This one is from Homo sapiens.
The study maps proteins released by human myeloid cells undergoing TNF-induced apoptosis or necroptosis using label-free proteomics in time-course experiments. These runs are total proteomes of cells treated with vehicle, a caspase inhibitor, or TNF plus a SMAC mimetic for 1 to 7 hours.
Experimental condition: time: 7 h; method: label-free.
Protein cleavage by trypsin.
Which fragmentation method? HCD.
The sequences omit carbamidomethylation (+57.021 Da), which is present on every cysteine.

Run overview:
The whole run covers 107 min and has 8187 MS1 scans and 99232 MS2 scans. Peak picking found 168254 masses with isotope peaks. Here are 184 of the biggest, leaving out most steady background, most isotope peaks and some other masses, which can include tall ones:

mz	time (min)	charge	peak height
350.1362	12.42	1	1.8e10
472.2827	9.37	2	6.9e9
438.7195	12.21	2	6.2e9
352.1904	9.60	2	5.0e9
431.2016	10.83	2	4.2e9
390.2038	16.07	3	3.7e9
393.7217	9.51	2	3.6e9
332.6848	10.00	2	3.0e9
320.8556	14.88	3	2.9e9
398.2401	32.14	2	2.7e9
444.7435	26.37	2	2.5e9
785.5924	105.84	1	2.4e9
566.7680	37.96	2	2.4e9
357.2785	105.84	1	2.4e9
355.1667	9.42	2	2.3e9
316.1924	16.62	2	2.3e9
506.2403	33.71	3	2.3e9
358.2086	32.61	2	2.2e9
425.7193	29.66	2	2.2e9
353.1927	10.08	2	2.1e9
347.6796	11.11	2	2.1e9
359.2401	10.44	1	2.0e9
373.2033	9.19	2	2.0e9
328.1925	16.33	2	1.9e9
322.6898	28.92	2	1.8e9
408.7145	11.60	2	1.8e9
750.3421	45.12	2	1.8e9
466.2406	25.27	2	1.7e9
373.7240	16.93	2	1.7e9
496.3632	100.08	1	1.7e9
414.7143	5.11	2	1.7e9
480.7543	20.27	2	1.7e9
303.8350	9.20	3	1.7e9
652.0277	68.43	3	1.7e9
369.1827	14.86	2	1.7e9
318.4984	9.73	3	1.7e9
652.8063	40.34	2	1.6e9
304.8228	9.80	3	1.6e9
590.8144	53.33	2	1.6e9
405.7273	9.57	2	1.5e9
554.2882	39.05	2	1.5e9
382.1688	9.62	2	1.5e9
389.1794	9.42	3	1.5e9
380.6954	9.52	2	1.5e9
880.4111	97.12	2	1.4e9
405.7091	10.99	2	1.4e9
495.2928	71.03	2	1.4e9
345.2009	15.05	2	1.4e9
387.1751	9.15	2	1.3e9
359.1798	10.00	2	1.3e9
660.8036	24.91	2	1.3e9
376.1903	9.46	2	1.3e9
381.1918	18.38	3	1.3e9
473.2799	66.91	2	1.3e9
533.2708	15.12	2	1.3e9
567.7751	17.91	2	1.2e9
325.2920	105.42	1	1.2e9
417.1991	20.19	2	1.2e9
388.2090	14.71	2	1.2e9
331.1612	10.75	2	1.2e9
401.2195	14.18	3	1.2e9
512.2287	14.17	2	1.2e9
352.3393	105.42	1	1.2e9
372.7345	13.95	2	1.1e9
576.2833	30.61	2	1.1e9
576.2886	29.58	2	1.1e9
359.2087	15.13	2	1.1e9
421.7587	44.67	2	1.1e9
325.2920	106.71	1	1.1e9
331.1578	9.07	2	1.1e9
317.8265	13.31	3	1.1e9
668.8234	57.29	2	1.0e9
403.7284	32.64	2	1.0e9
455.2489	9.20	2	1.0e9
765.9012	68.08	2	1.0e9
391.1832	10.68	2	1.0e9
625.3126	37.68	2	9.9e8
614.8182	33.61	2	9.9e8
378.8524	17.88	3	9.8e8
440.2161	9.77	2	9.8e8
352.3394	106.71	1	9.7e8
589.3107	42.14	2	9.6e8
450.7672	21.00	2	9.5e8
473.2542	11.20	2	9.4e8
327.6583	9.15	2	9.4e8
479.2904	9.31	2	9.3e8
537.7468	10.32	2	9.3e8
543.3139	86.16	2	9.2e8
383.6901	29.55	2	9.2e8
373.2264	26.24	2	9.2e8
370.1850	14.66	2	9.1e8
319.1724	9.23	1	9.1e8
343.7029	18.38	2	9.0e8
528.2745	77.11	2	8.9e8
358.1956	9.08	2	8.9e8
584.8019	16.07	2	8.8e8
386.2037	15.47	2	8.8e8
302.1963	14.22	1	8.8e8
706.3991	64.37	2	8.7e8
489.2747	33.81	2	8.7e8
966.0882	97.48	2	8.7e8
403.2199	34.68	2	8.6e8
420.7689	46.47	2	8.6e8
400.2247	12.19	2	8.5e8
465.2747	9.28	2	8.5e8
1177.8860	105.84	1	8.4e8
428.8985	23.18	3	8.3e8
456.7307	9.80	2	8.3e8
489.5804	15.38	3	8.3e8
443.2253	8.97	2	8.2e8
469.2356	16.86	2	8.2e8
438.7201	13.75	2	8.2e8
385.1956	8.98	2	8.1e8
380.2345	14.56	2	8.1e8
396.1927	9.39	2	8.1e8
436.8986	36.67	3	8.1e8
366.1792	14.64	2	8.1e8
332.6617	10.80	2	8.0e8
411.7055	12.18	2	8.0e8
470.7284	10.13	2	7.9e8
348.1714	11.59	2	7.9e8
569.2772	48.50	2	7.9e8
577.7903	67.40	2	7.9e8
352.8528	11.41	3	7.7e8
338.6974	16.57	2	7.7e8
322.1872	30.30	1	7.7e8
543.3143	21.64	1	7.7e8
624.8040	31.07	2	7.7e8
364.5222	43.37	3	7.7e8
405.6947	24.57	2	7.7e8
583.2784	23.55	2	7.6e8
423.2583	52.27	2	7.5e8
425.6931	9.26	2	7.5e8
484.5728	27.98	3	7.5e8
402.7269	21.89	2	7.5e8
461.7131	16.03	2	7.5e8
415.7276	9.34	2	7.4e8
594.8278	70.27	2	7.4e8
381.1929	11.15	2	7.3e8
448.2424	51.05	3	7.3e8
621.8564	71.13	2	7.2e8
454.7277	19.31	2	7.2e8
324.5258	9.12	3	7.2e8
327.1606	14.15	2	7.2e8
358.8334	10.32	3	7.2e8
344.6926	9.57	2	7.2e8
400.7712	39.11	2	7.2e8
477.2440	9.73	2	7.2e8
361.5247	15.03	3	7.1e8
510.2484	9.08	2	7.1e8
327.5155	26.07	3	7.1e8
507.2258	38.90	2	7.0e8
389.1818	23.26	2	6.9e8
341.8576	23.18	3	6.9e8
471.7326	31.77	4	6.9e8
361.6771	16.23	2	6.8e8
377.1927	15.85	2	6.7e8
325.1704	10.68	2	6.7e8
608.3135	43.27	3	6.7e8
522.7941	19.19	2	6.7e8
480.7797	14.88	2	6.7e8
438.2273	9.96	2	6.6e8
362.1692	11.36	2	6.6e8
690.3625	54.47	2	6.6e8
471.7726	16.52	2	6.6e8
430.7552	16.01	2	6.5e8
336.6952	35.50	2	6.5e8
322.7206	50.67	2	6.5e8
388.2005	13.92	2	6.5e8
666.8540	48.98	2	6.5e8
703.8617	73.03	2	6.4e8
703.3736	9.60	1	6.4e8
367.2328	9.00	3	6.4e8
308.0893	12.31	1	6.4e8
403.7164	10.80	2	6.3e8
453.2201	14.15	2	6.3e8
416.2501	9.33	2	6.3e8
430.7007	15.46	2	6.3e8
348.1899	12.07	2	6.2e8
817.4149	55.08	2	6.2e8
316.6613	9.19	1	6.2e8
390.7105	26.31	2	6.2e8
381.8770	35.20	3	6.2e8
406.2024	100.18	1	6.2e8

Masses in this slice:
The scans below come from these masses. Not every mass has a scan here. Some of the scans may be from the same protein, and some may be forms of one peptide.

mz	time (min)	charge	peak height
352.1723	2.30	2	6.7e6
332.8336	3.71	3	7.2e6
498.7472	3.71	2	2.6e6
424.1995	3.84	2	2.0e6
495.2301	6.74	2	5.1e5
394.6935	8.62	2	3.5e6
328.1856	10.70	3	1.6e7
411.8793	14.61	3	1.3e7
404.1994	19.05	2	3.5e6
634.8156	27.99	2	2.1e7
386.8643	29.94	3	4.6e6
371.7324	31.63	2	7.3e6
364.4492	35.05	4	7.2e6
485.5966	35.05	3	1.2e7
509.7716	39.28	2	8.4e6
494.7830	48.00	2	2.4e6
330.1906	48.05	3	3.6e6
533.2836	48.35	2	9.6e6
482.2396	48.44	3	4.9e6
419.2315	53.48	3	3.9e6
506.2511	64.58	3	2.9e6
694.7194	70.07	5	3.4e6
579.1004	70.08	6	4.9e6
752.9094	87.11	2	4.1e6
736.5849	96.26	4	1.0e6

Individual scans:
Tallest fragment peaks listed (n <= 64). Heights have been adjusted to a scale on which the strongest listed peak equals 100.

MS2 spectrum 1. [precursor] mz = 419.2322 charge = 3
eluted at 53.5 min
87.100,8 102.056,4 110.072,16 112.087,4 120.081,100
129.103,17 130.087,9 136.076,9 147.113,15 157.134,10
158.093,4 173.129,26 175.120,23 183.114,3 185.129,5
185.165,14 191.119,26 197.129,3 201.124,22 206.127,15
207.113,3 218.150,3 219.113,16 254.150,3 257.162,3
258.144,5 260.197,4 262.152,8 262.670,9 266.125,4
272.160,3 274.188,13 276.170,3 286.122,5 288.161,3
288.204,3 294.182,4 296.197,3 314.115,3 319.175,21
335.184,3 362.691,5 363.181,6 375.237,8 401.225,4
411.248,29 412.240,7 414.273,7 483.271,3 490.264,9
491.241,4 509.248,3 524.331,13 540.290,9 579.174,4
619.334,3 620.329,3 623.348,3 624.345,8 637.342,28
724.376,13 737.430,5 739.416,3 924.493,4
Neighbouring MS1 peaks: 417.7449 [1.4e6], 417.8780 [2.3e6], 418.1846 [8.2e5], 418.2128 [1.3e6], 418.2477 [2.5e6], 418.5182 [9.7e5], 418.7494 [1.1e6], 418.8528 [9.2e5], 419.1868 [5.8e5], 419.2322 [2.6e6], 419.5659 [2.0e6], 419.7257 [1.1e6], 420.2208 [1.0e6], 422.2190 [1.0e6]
Labelled peaks: {"y1": 147.113, "y4": 483.271, "y5": 540.290, "y6": 637.342, "y6^2+": 319.175, "y7": 724.376, "y7^2+": 362.691, "y9": 924.493, "b2": 219.113, "y1-18": 129.103, "y1-17": 130.087, "y2-18": 257.162, "y2-17": 258.144, "a2": 191.119, "internal AL-28": 157.134, "internal LS-28": 173.129, "internal LS-18": 183.114, "internal AL": 185.129, "internal LS": 201.124, "internal ALS-18": 254.150, "internal HQ": 266.125, "internal ALS": 272.160, "internal PGAH": 363.181, "internal PGAHQ": 491.241, "imm(H)": 110.072, "imm(F)": 120.081}
Sequence: FALSLSPGAHQK
Confidence: near certain, 99%
Close rivals: none close
From: Myeloid differentiation primary response protein MyD88 (MYD88, Q99836)

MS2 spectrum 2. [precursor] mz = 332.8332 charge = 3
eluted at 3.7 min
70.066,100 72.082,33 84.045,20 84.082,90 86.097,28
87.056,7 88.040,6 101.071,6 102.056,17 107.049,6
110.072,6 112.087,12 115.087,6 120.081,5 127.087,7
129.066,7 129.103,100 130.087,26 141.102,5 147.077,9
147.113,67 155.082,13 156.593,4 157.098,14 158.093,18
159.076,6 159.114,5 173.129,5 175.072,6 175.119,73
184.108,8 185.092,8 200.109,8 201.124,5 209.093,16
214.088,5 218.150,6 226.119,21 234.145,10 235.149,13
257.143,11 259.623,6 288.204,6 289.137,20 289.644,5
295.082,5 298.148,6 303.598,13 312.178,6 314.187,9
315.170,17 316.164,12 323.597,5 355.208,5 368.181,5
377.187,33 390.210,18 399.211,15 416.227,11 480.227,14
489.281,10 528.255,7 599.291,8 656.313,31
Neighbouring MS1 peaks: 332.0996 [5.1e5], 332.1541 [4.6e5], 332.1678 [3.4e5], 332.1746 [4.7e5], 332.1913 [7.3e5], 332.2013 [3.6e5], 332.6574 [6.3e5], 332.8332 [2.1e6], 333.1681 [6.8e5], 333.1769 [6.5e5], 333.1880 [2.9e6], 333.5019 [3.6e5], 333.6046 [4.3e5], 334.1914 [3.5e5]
Labelled peaks: {"y1": 175.119, "y2": 312.178, "y2^2+": 156.593, "y3": 399.211, "y3^2+": 200.109, "y4": 528.255, "y5": 599.291, "y6": 656.313, "y7^2+": 377.187, "y1-17": 158.093, "y7-18^2+": 368.181, "b2-18": 226.119, "a1": 88.040, "imm(P)": 70.066, "imm(E-18)": 84.045, "imm(K-17)": 84.082, "imm(E)": 102.056, "imm(H)": 110.072, "imm(R-17)": 112.087}
Sequence: DKPGAESHR
Confidence: near certain, 98%
Close rivals: none close
From: Nck-associated protein 1-like (NCKAP1L, P55160)

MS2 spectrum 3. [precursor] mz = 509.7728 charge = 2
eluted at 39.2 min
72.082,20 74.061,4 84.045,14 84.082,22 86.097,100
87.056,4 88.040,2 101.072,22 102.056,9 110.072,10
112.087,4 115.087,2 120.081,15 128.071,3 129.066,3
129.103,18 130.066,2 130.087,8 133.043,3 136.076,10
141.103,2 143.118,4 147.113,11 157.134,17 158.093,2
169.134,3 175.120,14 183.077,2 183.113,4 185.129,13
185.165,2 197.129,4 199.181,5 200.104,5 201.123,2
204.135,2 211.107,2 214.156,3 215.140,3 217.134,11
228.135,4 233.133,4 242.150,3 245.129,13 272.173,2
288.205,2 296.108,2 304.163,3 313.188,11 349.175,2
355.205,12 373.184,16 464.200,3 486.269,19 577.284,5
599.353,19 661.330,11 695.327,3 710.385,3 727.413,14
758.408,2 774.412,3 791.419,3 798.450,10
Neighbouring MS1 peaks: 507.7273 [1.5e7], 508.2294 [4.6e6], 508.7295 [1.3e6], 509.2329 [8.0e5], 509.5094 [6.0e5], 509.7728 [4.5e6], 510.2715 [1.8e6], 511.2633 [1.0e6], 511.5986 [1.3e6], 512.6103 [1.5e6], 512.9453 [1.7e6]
Labelled peaks: {"y1": 147.113, "y3": 349.175, "y4": 464.200, "y5": 577.284, "y7": 791.419, "b2": 228.135, "y1-18": 129.103, "y1-17": 130.087, "b2-17": 211.107, "imm(T)": 74.061, "imm(K-17)": 84.082, "imm(L/I)": 86.097, "imm(N)": 87.056, "imm(D)": 88.040}
Sequence: LNTIIDSDK
Confidence: near certain, 99%
Close rivals: none close
From: ATP-binding cassette sub-family C member 4 (ABCC4, O15439)

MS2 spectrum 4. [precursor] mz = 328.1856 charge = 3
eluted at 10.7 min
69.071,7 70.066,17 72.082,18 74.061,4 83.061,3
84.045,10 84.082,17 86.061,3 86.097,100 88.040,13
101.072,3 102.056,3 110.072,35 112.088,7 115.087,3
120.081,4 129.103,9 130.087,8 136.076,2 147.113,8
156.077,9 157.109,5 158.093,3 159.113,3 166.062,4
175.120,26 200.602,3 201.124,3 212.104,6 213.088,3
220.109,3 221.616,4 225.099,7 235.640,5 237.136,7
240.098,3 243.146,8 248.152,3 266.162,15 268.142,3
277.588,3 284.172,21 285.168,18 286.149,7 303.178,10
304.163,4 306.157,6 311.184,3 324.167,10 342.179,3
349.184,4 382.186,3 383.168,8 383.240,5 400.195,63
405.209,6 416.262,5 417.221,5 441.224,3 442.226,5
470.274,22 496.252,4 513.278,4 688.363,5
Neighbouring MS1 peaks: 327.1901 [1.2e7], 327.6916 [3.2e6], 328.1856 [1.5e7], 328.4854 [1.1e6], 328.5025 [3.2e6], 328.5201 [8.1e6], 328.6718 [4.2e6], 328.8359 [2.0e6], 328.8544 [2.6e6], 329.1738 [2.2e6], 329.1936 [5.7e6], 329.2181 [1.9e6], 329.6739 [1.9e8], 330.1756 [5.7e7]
Labelled peaks: {"y1": 147.113, "y1^2+": 74.061, "y2": 284.172, "y3": 383.240, "y4": 470.274, "y4^2+": 235.640, "b2": 285.168, "b3": 400.195, "b3^2+": 200.602, "b4": 513.278, "y1-18": 129.103, "y1-17": 130.087, "y2-18": 266.162, "y7-17^2+": 405.209, "b2-17": 268.142, "b3-18": 382.186, "b3-17": 383.168, "b4-17": 496.252, "internal IS": 201.124, "internal VH": 237.136, "internal SVH-18": 306.157, "internal SVH": 324.167, "imm(V)": 72.082, "imm(Q-17)": 84.045, "imm(K-17)": 84.082, "imm(L/I)": 86.097, "imm(D)": 88.040, "imm(Q)": 101.072, "imm(H)": 110.072, "imm(R-17)": 112.088}
Sequence: RQDISVHK
Confidence: near certain, 99%
Close rivals: none close
From: U3 small nucleolar ribonucleoprotein protein MPP10 (MPHOSPH10, O00566)

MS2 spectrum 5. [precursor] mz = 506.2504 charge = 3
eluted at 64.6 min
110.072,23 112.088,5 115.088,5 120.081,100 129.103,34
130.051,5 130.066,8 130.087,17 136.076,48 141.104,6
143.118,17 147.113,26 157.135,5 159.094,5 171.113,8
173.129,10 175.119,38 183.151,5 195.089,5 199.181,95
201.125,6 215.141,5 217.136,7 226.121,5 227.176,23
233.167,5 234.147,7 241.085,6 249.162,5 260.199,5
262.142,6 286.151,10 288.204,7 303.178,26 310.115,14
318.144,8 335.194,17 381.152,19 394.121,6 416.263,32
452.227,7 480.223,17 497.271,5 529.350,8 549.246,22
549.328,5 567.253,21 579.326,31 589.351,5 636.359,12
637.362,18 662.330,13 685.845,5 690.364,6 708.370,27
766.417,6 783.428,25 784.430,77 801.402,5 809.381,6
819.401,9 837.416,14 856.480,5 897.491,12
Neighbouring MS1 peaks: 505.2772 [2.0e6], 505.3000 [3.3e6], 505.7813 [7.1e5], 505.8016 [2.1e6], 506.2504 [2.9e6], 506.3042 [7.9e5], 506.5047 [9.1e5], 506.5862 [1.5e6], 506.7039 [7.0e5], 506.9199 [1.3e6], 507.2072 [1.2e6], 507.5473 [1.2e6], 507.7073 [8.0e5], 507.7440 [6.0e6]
Labelled peaks: {"y1": 175.119, "y2": 303.178, "y3": 416.263, "y4": 579.326, "y5": 708.370, "y6": 837.416, "b3": 310.115, "b4": 381.152, "b5": 480.223, "b6": 567.253, "b8": 809.381, "y2-17": 286.151, "y5-18": 690.364, "y6-18": 819.401, "b6-18": 549.246, "b7-18": 662.330, "a5": 452.227, "imm(H)": 110.072, "imm(R-17)": 112.088, "imm(Y)": 136.076}
Sequence: DGHAVSIEEYLQR
Confidence: near certain, 99%
Close rivals: none close
From: Zinc finger E-box-binding homeobox 2 (ZEB2, O60315)
Probable co-eluting peptide: LIFSTITSK/2 at m/z 505.30, with y1 147.113, b2 227.176, y2 234.147, y3 335.194, y5 549.328, y6 636.359, y7 783.428

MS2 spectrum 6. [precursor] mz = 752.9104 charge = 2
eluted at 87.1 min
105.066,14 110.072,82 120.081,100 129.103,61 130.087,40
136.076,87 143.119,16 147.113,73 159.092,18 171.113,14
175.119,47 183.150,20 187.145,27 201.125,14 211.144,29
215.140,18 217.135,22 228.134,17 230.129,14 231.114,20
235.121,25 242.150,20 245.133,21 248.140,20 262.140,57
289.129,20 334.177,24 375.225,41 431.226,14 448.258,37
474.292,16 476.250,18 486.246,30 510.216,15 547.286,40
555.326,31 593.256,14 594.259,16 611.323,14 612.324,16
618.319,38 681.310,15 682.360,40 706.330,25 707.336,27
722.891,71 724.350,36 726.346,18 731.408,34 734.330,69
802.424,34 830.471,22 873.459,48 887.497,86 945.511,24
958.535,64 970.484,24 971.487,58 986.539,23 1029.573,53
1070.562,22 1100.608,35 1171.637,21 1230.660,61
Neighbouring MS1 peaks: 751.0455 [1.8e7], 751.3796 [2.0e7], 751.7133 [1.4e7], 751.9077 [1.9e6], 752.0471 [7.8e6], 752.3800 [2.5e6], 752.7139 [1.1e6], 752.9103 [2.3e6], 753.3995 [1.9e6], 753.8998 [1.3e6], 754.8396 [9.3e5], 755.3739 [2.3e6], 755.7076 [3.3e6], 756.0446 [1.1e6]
Labelled peaks: {"y1": 175.119, "y7": 731.408, "y8": 830.471, "y11": 1029.573, "y12": 1100.608, "y13": 1171.637, "b2": 171.113, "b3": 334.177, "b5": 476.250, "b6": 547.286, "b7": 618.319, "b10": 887.497, "b11": 958.535, "a2": 143.119, "a5": 448.258, "internal AGV": 228.134, "internal LAG": 242.150, "imm(Y)": 136.076}
Sequence: GLYAAAAGVLAGVESR
Confidence: near certain, 99%
Close rivals: none close
From: 28S rRNA (cytosine-C(5))-methyltransferase (NSUN5, Q96P11)

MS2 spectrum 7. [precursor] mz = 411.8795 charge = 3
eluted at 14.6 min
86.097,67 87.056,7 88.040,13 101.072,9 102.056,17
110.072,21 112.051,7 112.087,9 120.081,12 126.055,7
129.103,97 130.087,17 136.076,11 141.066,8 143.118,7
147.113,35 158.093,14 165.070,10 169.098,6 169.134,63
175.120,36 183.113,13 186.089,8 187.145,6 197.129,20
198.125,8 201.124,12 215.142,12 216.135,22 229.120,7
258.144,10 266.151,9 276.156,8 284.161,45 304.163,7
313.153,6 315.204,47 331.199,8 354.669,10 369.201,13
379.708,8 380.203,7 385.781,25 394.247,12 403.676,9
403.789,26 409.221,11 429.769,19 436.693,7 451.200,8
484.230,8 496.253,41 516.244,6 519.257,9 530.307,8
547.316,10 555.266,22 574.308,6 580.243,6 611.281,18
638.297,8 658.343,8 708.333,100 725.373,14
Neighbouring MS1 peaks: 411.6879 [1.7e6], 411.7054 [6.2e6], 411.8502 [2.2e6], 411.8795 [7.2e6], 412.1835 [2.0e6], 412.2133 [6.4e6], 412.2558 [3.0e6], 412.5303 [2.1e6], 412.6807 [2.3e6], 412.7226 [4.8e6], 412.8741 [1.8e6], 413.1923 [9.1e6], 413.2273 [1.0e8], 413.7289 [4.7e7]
Labelled peaks: {"y1": 175.120, "y3": 409.221, "y4": 496.253, "y5": 611.281, "y6": 708.333, "y6^2+": 354.669, "y9^2+": 519.257, "b2": 197.129, "y1-17": 158.093, "a2": 169.134, "imm(N)": 87.056, "imm(D)": 88.040, "imm(R-17)": 112.087, "imm(Y)": 136.076}
Sequence: PVNSKPDSAYR
Confidence: near certain, 99%
Close rivals: none close
From: Fatty acid CoA ligase Acsl3 (ACSL3, O95573)

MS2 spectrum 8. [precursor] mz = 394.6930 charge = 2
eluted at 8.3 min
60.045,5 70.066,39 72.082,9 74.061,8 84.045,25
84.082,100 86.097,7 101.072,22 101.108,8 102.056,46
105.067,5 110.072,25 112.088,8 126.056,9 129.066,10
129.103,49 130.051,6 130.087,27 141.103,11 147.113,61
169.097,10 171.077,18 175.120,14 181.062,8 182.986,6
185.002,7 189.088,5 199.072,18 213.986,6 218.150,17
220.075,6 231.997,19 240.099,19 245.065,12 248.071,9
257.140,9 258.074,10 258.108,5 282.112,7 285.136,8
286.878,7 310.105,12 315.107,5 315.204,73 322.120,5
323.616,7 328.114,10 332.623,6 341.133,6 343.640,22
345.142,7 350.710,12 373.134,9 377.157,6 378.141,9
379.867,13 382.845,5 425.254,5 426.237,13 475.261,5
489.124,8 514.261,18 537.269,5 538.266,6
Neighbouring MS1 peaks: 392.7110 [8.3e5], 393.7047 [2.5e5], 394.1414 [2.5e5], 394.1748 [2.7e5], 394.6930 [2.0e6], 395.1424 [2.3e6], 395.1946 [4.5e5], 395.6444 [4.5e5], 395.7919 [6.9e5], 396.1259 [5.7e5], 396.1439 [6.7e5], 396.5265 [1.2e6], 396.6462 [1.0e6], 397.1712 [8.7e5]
Labelled peaks: {"y1": 147.113, "y2": 218.150, "y3": 315.204, "y1-18": 129.103, "y1-17": 130.087, "y4-18": 425.254, "y4-17": 426.237, "b2-18": 199.072, "b3-18": 328.114, "a1": 102.056, "a2": 189.088, "internal SEQ": 345.142, "imm(S)": 60.045, "imm(P)": 70.066, "imm(E-18)": 84.045, "imm(K-17)": 84.082, "imm(Q)": 101.072, "imm(K)": 101.108}
Sequence: ESEQPAK
Confidence: very likely, 90%
Close rivals: none close
From: Nuclear pore complex protein Nup153 (NUP153, P49790)

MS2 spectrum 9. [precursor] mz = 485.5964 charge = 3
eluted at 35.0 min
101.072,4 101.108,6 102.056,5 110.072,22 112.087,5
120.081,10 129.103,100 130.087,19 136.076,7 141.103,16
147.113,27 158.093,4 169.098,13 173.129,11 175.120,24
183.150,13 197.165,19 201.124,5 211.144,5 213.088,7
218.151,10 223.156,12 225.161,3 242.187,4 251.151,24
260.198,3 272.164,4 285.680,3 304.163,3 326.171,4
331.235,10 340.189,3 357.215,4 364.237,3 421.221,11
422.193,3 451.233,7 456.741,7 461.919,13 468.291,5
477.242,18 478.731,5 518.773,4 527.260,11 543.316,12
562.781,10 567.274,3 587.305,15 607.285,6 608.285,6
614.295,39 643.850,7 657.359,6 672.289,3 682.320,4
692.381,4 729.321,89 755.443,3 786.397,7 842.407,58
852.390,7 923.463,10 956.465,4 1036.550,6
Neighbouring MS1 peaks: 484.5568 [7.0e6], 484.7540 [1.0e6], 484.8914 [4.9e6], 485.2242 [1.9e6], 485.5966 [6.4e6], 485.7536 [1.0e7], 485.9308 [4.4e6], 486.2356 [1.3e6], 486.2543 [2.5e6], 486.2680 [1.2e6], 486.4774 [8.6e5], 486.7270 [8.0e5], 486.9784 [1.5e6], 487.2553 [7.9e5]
Labelled peaks: {"y1": 147.113, "y2": 218.151, "y3": 331.235, "y5": 543.316, "y5^2+": 272.164, "y6": 657.359, "y7": 786.397, "y8": 923.463, "y9": 1036.550, "y9^2+": 518.773, "y10^2+": 587.305, "y11^2+": 643.850, "y12^2+": 692.381, "y12^3+": 461.919, "b2": 169.098, "b8^2+": 456.741, "b10^2+": 562.781, "y1-18": 129.103, "y1-17": 130.087, "y2-17": 201.124, "a2": 141.103, "internal PDL": 326.171, "internal LHL": 364.237, "imm(K)": 101.108, "imm(E)": 102.056, "imm(H)": 110.072}
Sequence: APLHLHENPDLAK
Confidence: near certain, 99%
Close rivals: none close
From: Nck-associated protein 1-like (NCKAP1L, P55160)
Probable co-eluting peptide: KIDYFER/2 at m/z 485.75, with y1 175.120, b2 242.187, y2 304.163, b3 357.215, y3 451.233, y4 614.295, y5 729.321, y6 842.407

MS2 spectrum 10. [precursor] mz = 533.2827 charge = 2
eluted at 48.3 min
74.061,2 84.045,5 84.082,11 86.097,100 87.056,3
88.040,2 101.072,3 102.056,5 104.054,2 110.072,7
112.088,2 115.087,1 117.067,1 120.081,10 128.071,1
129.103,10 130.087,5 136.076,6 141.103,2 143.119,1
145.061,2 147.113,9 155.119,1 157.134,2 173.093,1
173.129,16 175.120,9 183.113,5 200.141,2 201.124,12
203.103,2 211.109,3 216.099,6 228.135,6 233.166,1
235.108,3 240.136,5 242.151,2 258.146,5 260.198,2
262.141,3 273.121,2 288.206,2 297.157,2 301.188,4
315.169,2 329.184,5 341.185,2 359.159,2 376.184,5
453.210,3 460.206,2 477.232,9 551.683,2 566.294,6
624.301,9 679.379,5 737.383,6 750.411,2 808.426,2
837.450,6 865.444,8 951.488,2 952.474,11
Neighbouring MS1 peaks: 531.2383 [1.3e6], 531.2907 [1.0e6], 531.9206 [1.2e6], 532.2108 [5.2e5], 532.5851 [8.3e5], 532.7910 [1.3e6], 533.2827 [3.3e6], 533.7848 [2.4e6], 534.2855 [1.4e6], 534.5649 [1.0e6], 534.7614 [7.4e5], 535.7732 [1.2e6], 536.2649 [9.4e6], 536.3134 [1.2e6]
Labelled peaks: {"y1": 147.113, "y2": 262.141, "y3": 376.184, "y4": 477.232, "y5": 624.301, "y6": 737.383, "y7": 808.426, "y8": 865.444, "y9": 952.474, "b2": 201.124, "b3": 258.146, "b4": 329.184, "y1-18": 129.103, "y1-17": 130.087, "y3-17": 359.159, "y4-17": 460.206, "b2-18": 183.113, "b3-18": 240.136, "a2": 173.129, "a4": 301.188, "internal SG-28": 117.067, "internal SG": 145.061, "internal TN": 216.099, "internal GAL": 242.151, "imm(T)": 74.061, "imm(K-17)": 84.082, "imm(L/I)": 86.097, "imm(N)": 87.056, "imm(D)": 88.040, "imm(F)": 120.081}
Sequence: ISGALFTNDK
Confidence: near certain, 99%
Close rivals: none close
From: Structural maintenance of chromosomes flexible hinge domain-containing protein 1 (SMCHD1, A6NHR9)

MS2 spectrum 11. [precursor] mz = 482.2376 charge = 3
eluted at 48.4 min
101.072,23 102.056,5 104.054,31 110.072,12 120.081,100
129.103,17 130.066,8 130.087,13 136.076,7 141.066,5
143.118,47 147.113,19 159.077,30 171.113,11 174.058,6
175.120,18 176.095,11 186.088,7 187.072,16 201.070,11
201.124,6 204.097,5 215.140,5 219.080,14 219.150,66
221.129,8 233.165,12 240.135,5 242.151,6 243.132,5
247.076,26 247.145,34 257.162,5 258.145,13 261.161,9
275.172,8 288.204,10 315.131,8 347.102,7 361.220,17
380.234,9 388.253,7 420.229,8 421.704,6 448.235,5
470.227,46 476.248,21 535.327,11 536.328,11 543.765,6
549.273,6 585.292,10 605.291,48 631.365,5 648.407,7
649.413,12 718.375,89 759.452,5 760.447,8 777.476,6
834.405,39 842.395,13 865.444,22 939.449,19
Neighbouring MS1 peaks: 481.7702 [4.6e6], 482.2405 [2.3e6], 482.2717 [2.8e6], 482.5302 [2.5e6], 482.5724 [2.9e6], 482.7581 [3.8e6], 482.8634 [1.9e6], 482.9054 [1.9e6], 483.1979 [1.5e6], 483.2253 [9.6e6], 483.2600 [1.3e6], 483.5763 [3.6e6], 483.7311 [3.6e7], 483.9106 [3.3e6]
Labelled peaks: {"y1": 175.120, "y2": 288.204, "y3": 448.235, "y4": 585.292, "y7": 842.395, "y7^2+": 421.704, "y8": 939.449, "y8^2+": 470.227, "y9^2+": 543.765, "b2": 171.113, "b3": 258.145, "b3-18": 240.135, "a2": 143.118, "imm(E)": 102.056, "imm(H)": 110.072, "imm(F)": 120.081}
Sequence: GLSTFPGAEHCLR
Confidence: near certain, 99%
Close rivals: none close
From: 28S rRNA (cytosine-C(5))-methyltransferase (NSUN5, Q96P11) (or a close relative)
Probable co-eluting peptide: DAQIFIQK/2 at m/z 481.77, with y1 147.113, b2 187.072, y2 275.172, b3 315.131, y3 388.253, y4 535.327, y5 648.407

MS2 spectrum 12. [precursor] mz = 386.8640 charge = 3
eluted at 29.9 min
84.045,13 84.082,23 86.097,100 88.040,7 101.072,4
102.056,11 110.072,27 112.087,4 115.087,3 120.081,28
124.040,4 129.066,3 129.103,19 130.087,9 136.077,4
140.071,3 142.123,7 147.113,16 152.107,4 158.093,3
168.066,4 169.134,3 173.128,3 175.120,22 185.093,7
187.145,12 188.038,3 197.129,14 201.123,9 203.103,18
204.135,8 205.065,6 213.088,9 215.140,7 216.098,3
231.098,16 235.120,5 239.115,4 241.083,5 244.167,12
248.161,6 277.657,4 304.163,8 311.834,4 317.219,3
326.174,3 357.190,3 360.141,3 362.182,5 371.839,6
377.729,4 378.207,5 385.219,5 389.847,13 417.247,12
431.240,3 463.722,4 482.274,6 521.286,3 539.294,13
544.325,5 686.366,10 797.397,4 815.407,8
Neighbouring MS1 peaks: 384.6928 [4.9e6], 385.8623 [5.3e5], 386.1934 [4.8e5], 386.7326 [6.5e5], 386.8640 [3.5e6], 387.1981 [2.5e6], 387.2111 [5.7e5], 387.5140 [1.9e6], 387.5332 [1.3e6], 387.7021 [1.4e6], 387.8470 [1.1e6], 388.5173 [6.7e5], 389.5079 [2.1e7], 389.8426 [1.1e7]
Labelled peaks: {"y1": 147.113, "y2": 248.161, "y3": 385.219, "y4": 482.274, "y5": 539.294, "y6": 686.366, "y7": 815.407, "b2": 215.140, "y1-18": 129.103, "y1-17": 130.087, "y5-18": 521.286, "y7-18": 797.397, "y8-18^2+": 463.722, "b2-18": 197.129, "b3-18": 326.174, "a2": 187.145, "internal TE-28": 203.103, "internal TE-18": 213.088, "internal TE": 231.098, "internal PH": 235.120, "internal HT": 239.115, "internal TEE": 360.141, "imm(E-18)": 84.045, "imm(K-17)": 84.082, "imm(L/I)": 86.097, "imm(E)": 102.056, "imm(H)": 110.072, "imm(F)": 120.081}
Sequence: LTEEFGPHTK
Confidence: near certain, 99%
Close rivals: none close
From: Nck-associated protein 1-like (NCKAP1L, P55160)

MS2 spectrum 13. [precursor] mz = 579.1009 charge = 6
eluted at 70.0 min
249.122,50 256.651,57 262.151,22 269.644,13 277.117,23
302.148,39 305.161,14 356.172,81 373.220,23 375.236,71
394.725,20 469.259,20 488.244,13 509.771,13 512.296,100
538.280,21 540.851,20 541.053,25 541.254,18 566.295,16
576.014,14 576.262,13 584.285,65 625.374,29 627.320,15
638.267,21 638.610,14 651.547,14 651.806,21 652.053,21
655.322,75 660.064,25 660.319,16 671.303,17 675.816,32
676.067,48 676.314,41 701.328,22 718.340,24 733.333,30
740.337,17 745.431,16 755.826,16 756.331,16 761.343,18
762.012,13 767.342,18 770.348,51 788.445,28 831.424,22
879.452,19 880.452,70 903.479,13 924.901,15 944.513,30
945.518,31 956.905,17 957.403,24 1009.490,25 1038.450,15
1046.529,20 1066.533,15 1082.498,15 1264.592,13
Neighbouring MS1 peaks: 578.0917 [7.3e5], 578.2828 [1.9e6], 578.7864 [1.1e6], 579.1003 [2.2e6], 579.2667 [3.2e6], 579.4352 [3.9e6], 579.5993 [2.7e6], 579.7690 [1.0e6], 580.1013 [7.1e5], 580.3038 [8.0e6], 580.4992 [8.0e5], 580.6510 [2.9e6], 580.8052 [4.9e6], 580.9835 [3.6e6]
Labelled peaks: {"y2": 262.151, "y3": 375.236, "y4": 512.296, "y4^2+": 256.651, "y5": 625.374, "y6": 788.445, "y6^2+": 394.725, "y7": 903.479, "y8": 1066.533, "y11^2+": 733.333, "y19^3+": 767.342, "b3": 356.172, "b4": 469.259, "b5": 584.285, "b6": 655.322, "b7": 770.348, "y10-64": 1264.592, "y11-64^2+": 701.328, "p-17^6+": 576.262, "internal PGF": 302.148, "internal PGFVH": 538.280}
Sequence: AHFLDADPGFVHSDGTISHHDM[+15.9949]YDYLHLSR
Confidence: near certain, 99%
Close rivals: none close
From: Platelet-activating factor acetylhydrolase IB subunit alpha1 (PAFAH1B3, Q15102)

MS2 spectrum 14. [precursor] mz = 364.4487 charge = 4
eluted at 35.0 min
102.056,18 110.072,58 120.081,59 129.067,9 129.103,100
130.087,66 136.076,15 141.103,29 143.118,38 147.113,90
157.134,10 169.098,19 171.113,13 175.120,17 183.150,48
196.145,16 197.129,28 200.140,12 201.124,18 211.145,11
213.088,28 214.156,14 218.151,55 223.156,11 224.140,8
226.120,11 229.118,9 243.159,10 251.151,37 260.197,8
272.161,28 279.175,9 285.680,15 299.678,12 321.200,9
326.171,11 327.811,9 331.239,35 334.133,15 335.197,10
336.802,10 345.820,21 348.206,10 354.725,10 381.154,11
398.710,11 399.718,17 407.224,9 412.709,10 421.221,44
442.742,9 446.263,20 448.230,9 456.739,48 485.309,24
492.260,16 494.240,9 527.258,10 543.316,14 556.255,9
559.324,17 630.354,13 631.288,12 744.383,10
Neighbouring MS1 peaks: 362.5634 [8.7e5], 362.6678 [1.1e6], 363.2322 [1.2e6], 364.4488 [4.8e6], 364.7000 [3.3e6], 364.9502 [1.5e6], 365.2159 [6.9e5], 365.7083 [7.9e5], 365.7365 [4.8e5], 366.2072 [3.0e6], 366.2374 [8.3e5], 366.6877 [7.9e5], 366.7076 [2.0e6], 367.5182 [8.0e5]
The same neutral mass as scan 9, in a different charge state and at about the same time. Shared peaks include that scan's b2, b8^2+, y1, y2, y3, y5 and y5^2+.
Labelled peaks: {"y1": 147.113, "y2": 218.151, "y3": 331.239, "y4": 446.263, "y5": 543.316, "y5^2+": 272.161, "b2": 169.098, "b6^2+": 335.197, "b7^2+": 399.718, "b8^2+": 456.739, "y1-18": 129.103, "y1-17": 130.087, "y2-18": 200.140, "y2-17": 201.124, "b8-17^2+": 448.230, "a2": 141.103, "internal PDL": 326.171, "internal PLH": 348.206, "internal HEN": 381.154, "internal LHEN": 494.240, "imm(E)": 102.056, "imm(H)": 110.072}
Sequence: APLHLHENPDLAK
Confidence: near certain, 99%
Close rivals: none close
From: Nck-associated protein 1-like (NCKAP1L, P55160)

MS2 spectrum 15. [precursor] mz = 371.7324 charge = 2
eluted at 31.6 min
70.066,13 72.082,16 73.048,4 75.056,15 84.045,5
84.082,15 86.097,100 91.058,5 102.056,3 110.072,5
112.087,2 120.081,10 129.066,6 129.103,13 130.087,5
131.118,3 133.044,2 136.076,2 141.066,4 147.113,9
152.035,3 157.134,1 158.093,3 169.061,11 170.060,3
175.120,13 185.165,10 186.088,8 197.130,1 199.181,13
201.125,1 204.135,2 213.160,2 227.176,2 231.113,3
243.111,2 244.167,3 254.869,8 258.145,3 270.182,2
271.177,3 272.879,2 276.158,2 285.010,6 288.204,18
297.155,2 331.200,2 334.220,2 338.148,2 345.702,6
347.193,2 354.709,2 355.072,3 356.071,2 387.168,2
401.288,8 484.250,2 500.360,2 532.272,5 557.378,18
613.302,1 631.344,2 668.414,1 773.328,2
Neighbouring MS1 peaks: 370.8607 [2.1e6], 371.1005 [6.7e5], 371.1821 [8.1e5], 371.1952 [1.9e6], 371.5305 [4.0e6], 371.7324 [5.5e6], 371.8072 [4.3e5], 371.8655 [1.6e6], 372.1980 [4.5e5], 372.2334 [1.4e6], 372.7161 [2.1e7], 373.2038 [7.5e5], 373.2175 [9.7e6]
Labelled peaks: {"y1": 175.120, "y2": 288.204, "y3": 401.288, "y4": 500.360, "y5": 557.378, "b2": 186.088, "b3": 243.111, "y2-17": 271.177, "y6-17": 668.414, "b2-17": 169.061, "a2": 158.093, "internal VL-28": 185.165, "internal LI-28": 199.181, "internal VL": 213.160, "internal LI": 227.176, "internal GVL": 270.182, "imm(V)": 72.082, "imm(Q-17)": 84.045, "imm(L/I)": 86.097, "imm(R-17)": 112.087}
Sequence: GQGVLIR
Confidence: near certain, 98%
Close rivals: none close
From: Nck-associated protein 1-like (NCKAP1L, P55160)

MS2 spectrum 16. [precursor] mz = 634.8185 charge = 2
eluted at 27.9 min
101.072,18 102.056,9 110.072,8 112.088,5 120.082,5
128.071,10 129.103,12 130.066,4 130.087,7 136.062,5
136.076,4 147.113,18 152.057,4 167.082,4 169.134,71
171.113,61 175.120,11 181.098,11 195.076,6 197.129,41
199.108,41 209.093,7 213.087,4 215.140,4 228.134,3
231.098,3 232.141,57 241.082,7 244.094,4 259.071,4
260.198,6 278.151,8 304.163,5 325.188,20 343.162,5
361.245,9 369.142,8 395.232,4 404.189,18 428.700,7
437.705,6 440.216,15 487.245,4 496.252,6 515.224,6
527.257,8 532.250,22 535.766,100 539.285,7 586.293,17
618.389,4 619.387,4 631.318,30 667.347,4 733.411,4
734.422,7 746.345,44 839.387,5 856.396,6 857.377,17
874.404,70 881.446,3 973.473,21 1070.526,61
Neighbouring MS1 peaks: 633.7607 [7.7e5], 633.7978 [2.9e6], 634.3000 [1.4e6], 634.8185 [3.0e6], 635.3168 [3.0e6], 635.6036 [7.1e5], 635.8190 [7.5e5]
Labelled peaks: {"y1": 175.120, "y2": 232.141, "y4": 404.189, "y5": 532.250, "y6": 631.318, "y7": 746.345, "y8": 874.404, "y8^2+": 437.705, "y9": 973.473, "y9^2+": 487.245, "y10": 1070.526, "y10^2+": 535.766, "y11^2+": 586.293, "b2": 199.108, "b4": 395.232, "y5-17": 515.224, "y8-18": 856.396, "y8-17": 857.377, "y8-18^2+": 428.700, "y10-17^2+": 527.257, "b2-18": 181.098, "b3-18": 278.151, "a2": 171.113, "internal PV-28": 169.134, "internal PV": 197.129, "internal VQ": 228.134, "internal QD": 244.094, "internal PVQ": 325.188, "internal VQD": 343.162, "internal PVQD": 440.216, "internal PVQDV": 539.285, "internal PVQDVQ": 667.347, "imm(Q)": 101.072, "imm(R-17)": 112.088}
Sequence: PTPVQDVQGDGR
Confidence: near certain, 99%
Close rivals: none close
From: Platelet-activating factor acetylhydrolase IB subunit alpha1 (PAFAH1B3, Q15102)

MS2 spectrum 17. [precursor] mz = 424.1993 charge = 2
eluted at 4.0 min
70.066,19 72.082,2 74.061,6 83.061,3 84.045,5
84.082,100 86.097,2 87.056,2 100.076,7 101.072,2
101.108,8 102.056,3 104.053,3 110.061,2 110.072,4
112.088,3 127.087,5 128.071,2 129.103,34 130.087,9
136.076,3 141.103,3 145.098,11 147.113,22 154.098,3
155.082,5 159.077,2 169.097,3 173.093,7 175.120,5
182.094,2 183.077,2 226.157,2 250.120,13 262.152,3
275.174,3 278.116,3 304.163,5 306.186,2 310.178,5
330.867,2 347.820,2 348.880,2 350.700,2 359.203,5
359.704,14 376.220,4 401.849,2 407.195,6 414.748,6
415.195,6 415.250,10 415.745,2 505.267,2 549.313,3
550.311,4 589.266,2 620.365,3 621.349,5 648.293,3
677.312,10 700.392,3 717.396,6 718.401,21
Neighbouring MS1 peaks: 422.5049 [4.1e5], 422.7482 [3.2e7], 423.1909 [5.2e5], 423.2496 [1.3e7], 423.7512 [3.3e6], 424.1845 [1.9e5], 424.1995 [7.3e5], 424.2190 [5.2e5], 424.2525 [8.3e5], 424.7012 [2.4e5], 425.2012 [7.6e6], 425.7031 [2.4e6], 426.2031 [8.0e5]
Labelled peaks: {"y1": 175.120, "y2": 304.163, "y5": 648.293, "b4": 415.195, "b2-18": 182.094, "b2-17": 183.077, "a1": 101.072, "imm(T)": 74.061, "imm(E-18)": 84.045, "imm(N)": 87.056, "imm(E)": 102.056, "imm(R-17)": 112.088}
Sequence: QANTEER
Confidence: very likely, 90%
Close rivals: none close
From: Gelsolin (GSN, P06396)

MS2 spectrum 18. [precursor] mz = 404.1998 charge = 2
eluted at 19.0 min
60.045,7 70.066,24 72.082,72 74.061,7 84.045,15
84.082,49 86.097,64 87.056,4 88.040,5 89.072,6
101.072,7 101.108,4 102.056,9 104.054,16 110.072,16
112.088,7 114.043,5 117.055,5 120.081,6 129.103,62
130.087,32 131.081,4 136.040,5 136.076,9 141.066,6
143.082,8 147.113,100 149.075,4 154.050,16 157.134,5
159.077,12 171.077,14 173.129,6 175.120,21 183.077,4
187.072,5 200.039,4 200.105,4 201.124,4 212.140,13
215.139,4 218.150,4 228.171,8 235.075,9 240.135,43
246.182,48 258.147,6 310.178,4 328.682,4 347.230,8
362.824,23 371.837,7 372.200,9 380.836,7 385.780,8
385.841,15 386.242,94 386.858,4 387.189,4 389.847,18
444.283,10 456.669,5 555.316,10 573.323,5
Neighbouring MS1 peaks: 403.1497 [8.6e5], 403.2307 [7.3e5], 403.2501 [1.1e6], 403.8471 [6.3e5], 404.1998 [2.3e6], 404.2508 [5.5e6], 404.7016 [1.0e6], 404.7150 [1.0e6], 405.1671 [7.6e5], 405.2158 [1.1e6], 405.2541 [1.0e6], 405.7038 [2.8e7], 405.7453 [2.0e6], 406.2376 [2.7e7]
Labelled peaks: {"y1": 147.113, "y3": 347.230, "y4": 444.283, "y5": 573.323, "b2": 235.075, "y1-18": 129.103, "y1-17": 130.087, "y5-18": 555.316, "b2-64": 171.077, "a1": 60.045, "p-64^2+": 372.200, "imm(P)": 70.066, "imm(E-18)": 84.045, "imm(K-17)": 84.082, "imm(L/I)": 86.097, "imm(K)": 101.108, "imm(E)": 102.056, "imm(M)": 104.054}
Sequence: SM[+15.9949]EPSLK
Confidence: near certain, 99%
Close rivals: none close
From: Nck-associated protein 1-like (NCKAP1L, P55160)

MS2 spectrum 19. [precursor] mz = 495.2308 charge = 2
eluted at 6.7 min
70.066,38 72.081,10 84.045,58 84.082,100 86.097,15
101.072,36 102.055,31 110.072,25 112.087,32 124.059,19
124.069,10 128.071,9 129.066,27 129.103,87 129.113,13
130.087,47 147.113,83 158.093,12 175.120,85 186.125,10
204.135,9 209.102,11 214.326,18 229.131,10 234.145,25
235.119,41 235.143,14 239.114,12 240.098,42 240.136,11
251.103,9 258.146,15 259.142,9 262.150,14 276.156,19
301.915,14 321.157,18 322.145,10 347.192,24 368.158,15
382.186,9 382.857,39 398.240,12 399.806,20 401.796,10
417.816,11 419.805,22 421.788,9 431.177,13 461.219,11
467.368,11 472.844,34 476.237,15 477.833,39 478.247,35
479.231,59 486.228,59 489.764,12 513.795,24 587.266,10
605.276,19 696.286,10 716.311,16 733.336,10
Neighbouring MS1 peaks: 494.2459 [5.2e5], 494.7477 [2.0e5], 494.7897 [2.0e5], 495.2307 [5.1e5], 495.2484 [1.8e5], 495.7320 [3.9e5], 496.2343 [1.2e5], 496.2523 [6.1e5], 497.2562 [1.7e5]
Labelled peaks: {"y1": 147.113, "y2": 276.156, "y3": 347.192, "y4": 476.237, "y5": 605.276, "y6": 733.336, "y1-18": 129.103, "y1-17": 130.087, "y2-18": 258.146, "y5-18": 587.266, "y6-17": 716.311, "b2-18": 239.114, "b2-17": 240.098, "b3-17": 368.158, "b6-18": 696.286, "a1": 101.072, "a2": 229.131, "p-18^2+": 486.228, "imm(E-18)": 84.045, "imm(K-17)": 84.082, "imm(E)": 102.055}
Sequence: QQQEEAEK
Confidence: near certain, 99%
Close rivals: none close
From: Myeloid differentiation primary response protein MyD88 (MYD88, Q99836)

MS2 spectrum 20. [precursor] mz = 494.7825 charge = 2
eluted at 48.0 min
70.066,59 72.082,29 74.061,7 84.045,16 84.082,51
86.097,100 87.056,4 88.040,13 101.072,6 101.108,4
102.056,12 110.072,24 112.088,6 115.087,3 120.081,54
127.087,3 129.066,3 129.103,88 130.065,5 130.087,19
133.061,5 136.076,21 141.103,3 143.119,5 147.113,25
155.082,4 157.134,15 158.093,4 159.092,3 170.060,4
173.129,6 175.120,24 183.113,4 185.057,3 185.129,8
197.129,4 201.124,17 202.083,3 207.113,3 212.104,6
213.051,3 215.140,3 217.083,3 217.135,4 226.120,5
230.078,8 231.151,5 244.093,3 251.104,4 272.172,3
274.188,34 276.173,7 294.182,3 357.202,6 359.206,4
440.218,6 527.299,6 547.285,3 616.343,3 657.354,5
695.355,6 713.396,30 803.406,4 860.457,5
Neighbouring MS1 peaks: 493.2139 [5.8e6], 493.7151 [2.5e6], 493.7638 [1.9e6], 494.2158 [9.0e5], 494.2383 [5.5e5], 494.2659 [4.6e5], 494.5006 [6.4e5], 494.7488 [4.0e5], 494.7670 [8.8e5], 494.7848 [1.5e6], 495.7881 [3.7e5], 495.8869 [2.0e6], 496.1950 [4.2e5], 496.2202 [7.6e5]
Labelled peaks: {"y1": 175.120, "y2": 274.188, "y5": 616.343, "y6": 713.396, "y6^2+": 357.202, "y7": 860.457, "b2": 276.173, "y1-17": 158.093, "a1": 101.108, "internal PN": 212.104, "internal PNID": 440.218, "imm(P)": 70.066, "imm(V)": 72.082, "imm(K-17)": 84.082, "imm(L/I)": 86.097, "imm(N)": 87.056, "imm(D)": 88.040, "imm(R-17)": 112.088, "imm(F)": 120.081}
Sequence: KFPNIDVR
Confidence: near certain, 99%
Close rivals: none close
From: Nck-associated protein 1-like (NCKAP1L, P55160)

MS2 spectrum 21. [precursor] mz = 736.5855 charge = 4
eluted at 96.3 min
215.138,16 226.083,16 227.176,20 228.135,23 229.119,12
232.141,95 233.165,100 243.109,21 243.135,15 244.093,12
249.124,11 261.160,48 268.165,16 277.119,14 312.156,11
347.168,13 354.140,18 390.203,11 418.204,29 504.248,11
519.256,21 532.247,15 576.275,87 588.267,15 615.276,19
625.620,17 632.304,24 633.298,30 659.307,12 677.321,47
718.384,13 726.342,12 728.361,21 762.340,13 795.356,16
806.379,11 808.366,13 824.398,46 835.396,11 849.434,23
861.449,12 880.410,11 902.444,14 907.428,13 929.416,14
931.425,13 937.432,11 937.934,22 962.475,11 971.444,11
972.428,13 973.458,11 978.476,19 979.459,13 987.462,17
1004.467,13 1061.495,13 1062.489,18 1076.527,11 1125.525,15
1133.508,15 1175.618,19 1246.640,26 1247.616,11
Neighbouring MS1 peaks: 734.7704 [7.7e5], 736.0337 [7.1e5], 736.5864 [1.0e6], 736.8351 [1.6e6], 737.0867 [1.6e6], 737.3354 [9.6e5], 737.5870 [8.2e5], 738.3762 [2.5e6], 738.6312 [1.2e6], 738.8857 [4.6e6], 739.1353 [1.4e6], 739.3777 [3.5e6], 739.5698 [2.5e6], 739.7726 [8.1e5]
Labelled peaks: {"y2": 232.141, "y3": 347.168, "y4": 418.204, "y5": 519.256, "y6": 576.275, "y7": 677.321, "y8": 824.398, "y9": 971.444, "b2": 261.160, "b3": 390.203, "b4": 504.248, "b5": 632.304, "b17^2+": 937.432, "y7-18": 659.307, "y8-18": 806.379, "y9-64": 907.428, "b5-17": 615.276, "b6-17": 728.361, "a2": 233.165, "internal EN-18": 226.083, "internal NQ": 243.109, "internal EN": 244.093, "internal FT": 249.124, "internal FE": 277.119, "b17^2+ M+1": 937.934}
Sequence: LFENQLVGPESIAHIGDVM[+15.9949]FTGTADGR and an iron(III) ion in place of three protons (+52.911 Da), position not fixed by the fragments
Confidence: very likely, 90%
Close rivals: none close
From: Adipocyte plasma membrane-associated protein (APMAP, Q9HDC9)

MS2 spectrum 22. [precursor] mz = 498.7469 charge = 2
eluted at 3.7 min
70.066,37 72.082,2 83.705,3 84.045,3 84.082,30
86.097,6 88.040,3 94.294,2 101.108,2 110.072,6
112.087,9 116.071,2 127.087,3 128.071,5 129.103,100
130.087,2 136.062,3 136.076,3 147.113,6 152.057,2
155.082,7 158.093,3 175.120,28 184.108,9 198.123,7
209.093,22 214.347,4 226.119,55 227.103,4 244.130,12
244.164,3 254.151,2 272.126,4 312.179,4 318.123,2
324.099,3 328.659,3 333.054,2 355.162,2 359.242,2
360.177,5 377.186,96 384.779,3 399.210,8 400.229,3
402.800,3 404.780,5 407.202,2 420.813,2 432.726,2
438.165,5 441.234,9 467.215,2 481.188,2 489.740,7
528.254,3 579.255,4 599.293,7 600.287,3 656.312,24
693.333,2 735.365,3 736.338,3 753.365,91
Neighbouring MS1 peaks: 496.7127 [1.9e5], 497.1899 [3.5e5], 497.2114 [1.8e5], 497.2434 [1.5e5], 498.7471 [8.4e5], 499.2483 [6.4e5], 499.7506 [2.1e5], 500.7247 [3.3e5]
The same neutral mass as scan 2, at another charge and at about the same time. Recurring here: that scan's y1, y2, y3, y4, y5, y6 and y7^2+.
Labelled peaks: {"y1": 175.120, "y2": 312.179, "y3": 399.210, "y4": 528.254, "y5": 599.293, "y6": 656.312, "y6^2+": 328.659, "y7": 753.365, "y7^2+": 377.186, "y8^2+": 441.234, "b2": 244.130, "y1-17": 158.093, "y7-17": 736.338, "b2-18": 226.119, "b2-17": 227.103, "a1": 88.040, "p-18^2+": 489.740, "internal PG-28": 127.087, "internal PG": 155.082, "internal PGAE": 355.162, "internal PGAESH": 579.255, "imm(P)": 70.066, "imm(E-18)": 84.045, "imm(K-17)": 84.082, "imm(K)": 101.108, "imm(H)": 110.072, "imm(R-17)": 112.087}
Sequence: DKPGAESHR
Confidence: near certain, 99%
Close rivals: none close
From: Nck-associated protein 1-like (NCKAP1L, P55160)

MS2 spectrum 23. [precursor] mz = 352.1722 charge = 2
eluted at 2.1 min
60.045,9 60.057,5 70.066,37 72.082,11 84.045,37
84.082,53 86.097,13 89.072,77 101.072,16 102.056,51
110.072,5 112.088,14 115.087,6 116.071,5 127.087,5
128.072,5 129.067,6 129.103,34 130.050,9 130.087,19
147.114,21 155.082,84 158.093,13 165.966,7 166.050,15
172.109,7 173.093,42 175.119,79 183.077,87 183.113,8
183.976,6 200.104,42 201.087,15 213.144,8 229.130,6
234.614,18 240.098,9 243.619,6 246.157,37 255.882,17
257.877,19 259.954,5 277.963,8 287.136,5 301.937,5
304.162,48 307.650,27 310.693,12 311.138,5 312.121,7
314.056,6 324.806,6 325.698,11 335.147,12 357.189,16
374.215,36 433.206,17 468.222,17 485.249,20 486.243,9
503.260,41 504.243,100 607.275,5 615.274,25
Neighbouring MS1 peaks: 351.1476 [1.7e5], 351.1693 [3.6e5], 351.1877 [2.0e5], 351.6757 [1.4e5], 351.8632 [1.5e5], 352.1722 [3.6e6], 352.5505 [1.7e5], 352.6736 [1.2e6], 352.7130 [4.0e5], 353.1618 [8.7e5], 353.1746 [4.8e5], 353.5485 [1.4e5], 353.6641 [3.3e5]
Labelled peaks: none
Sequence: unknown

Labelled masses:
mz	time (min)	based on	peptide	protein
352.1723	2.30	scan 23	unknown	-
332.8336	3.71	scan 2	DKPGAESHR	NCKAP1L
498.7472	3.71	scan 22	DKPGAESHR	NCKAP1L
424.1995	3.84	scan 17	QANTEER	GSN
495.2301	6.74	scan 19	QQQEEAEK	MYD88
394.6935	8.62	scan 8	ESEQPAK	NUP153
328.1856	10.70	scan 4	RQDISVHK	MPHOSPH10
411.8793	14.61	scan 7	PVNSKPDSAYR	ACSL3
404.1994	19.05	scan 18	SM[+15.9949]EPSLK	NCKAP1L
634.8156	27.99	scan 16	PTPVQDVQGDGR	PAFAH1B3
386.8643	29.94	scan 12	LTEEFGPHTK	NCKAP1L
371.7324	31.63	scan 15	GQGVLIR	NCKAP1L
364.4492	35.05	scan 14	APLHLHENPDLAK	NCKAP1L
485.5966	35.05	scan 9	APLHLHENPDLAK	NCKAP1L
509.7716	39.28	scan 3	LNTIIDSDK	ABCC4
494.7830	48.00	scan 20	KFPNIDVR	NCKAP1L
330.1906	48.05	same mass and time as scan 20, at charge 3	KFPNIDVR	NCKAP1L
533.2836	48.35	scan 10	ISGALFTNDK	SMCHD1
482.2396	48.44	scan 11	GLSTFPGAEHCLR	NSUN5 (or a close relative)
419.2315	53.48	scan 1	FALSLSPGAHQK	MYD88
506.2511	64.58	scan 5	DGHAVSIEEYLQR	ZEB2
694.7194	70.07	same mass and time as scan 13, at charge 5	AHFLDADPGFVHSDGTISHHDM[+15.9949]YDYLHLSR	PAFAH1B3
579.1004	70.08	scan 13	AHFLDADPGFVHSDGTISHHDM[+15.9949]YDYLHLSR	PAFAH1B3
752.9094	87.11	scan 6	GLYAAAAGVLAGVESR	NSUN5
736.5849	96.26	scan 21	LFENQLVGPESIAHIGDVM[+15.9949]FTGTADGR and an iron(III) ion in place of three protons (+52.911 Da), position not fixed by the fragments	APMAP

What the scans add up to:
- Scans 1 and 19: 2 peptides of Myeloid differentiation primary response protein MyD88 (MYD88, Q99836). These scans cover residues 120-127 and 239-250 of its 296 residues.
- Scans 2, 9, 12, 14, 15, 18, 20 and 22: 6 peptides of Nck-associated protein 1-like (NCKAP1L, P55160). These scans cover residues 22-28, 50-56, 61-68, 190-199, 501-513 and 659-667 of its 1127 residues.
- Scans 6 and 11: 2 peptides of 28S rRNA (cytosine-C(5))-methyltransferase (NSUN5, Q96P11). These scans cover residues 2-17 and 394-406 of its 429 residues. 1 of the peptides could also come from a close relative.
- Scans 13 and 16: 2 peptides of Platelet-activating factor acetylhydrolase IB subunit alpha1 (PAFAH1B3, Q15102). These scans cover residues 11-22 and 169-198 of its 231 residues.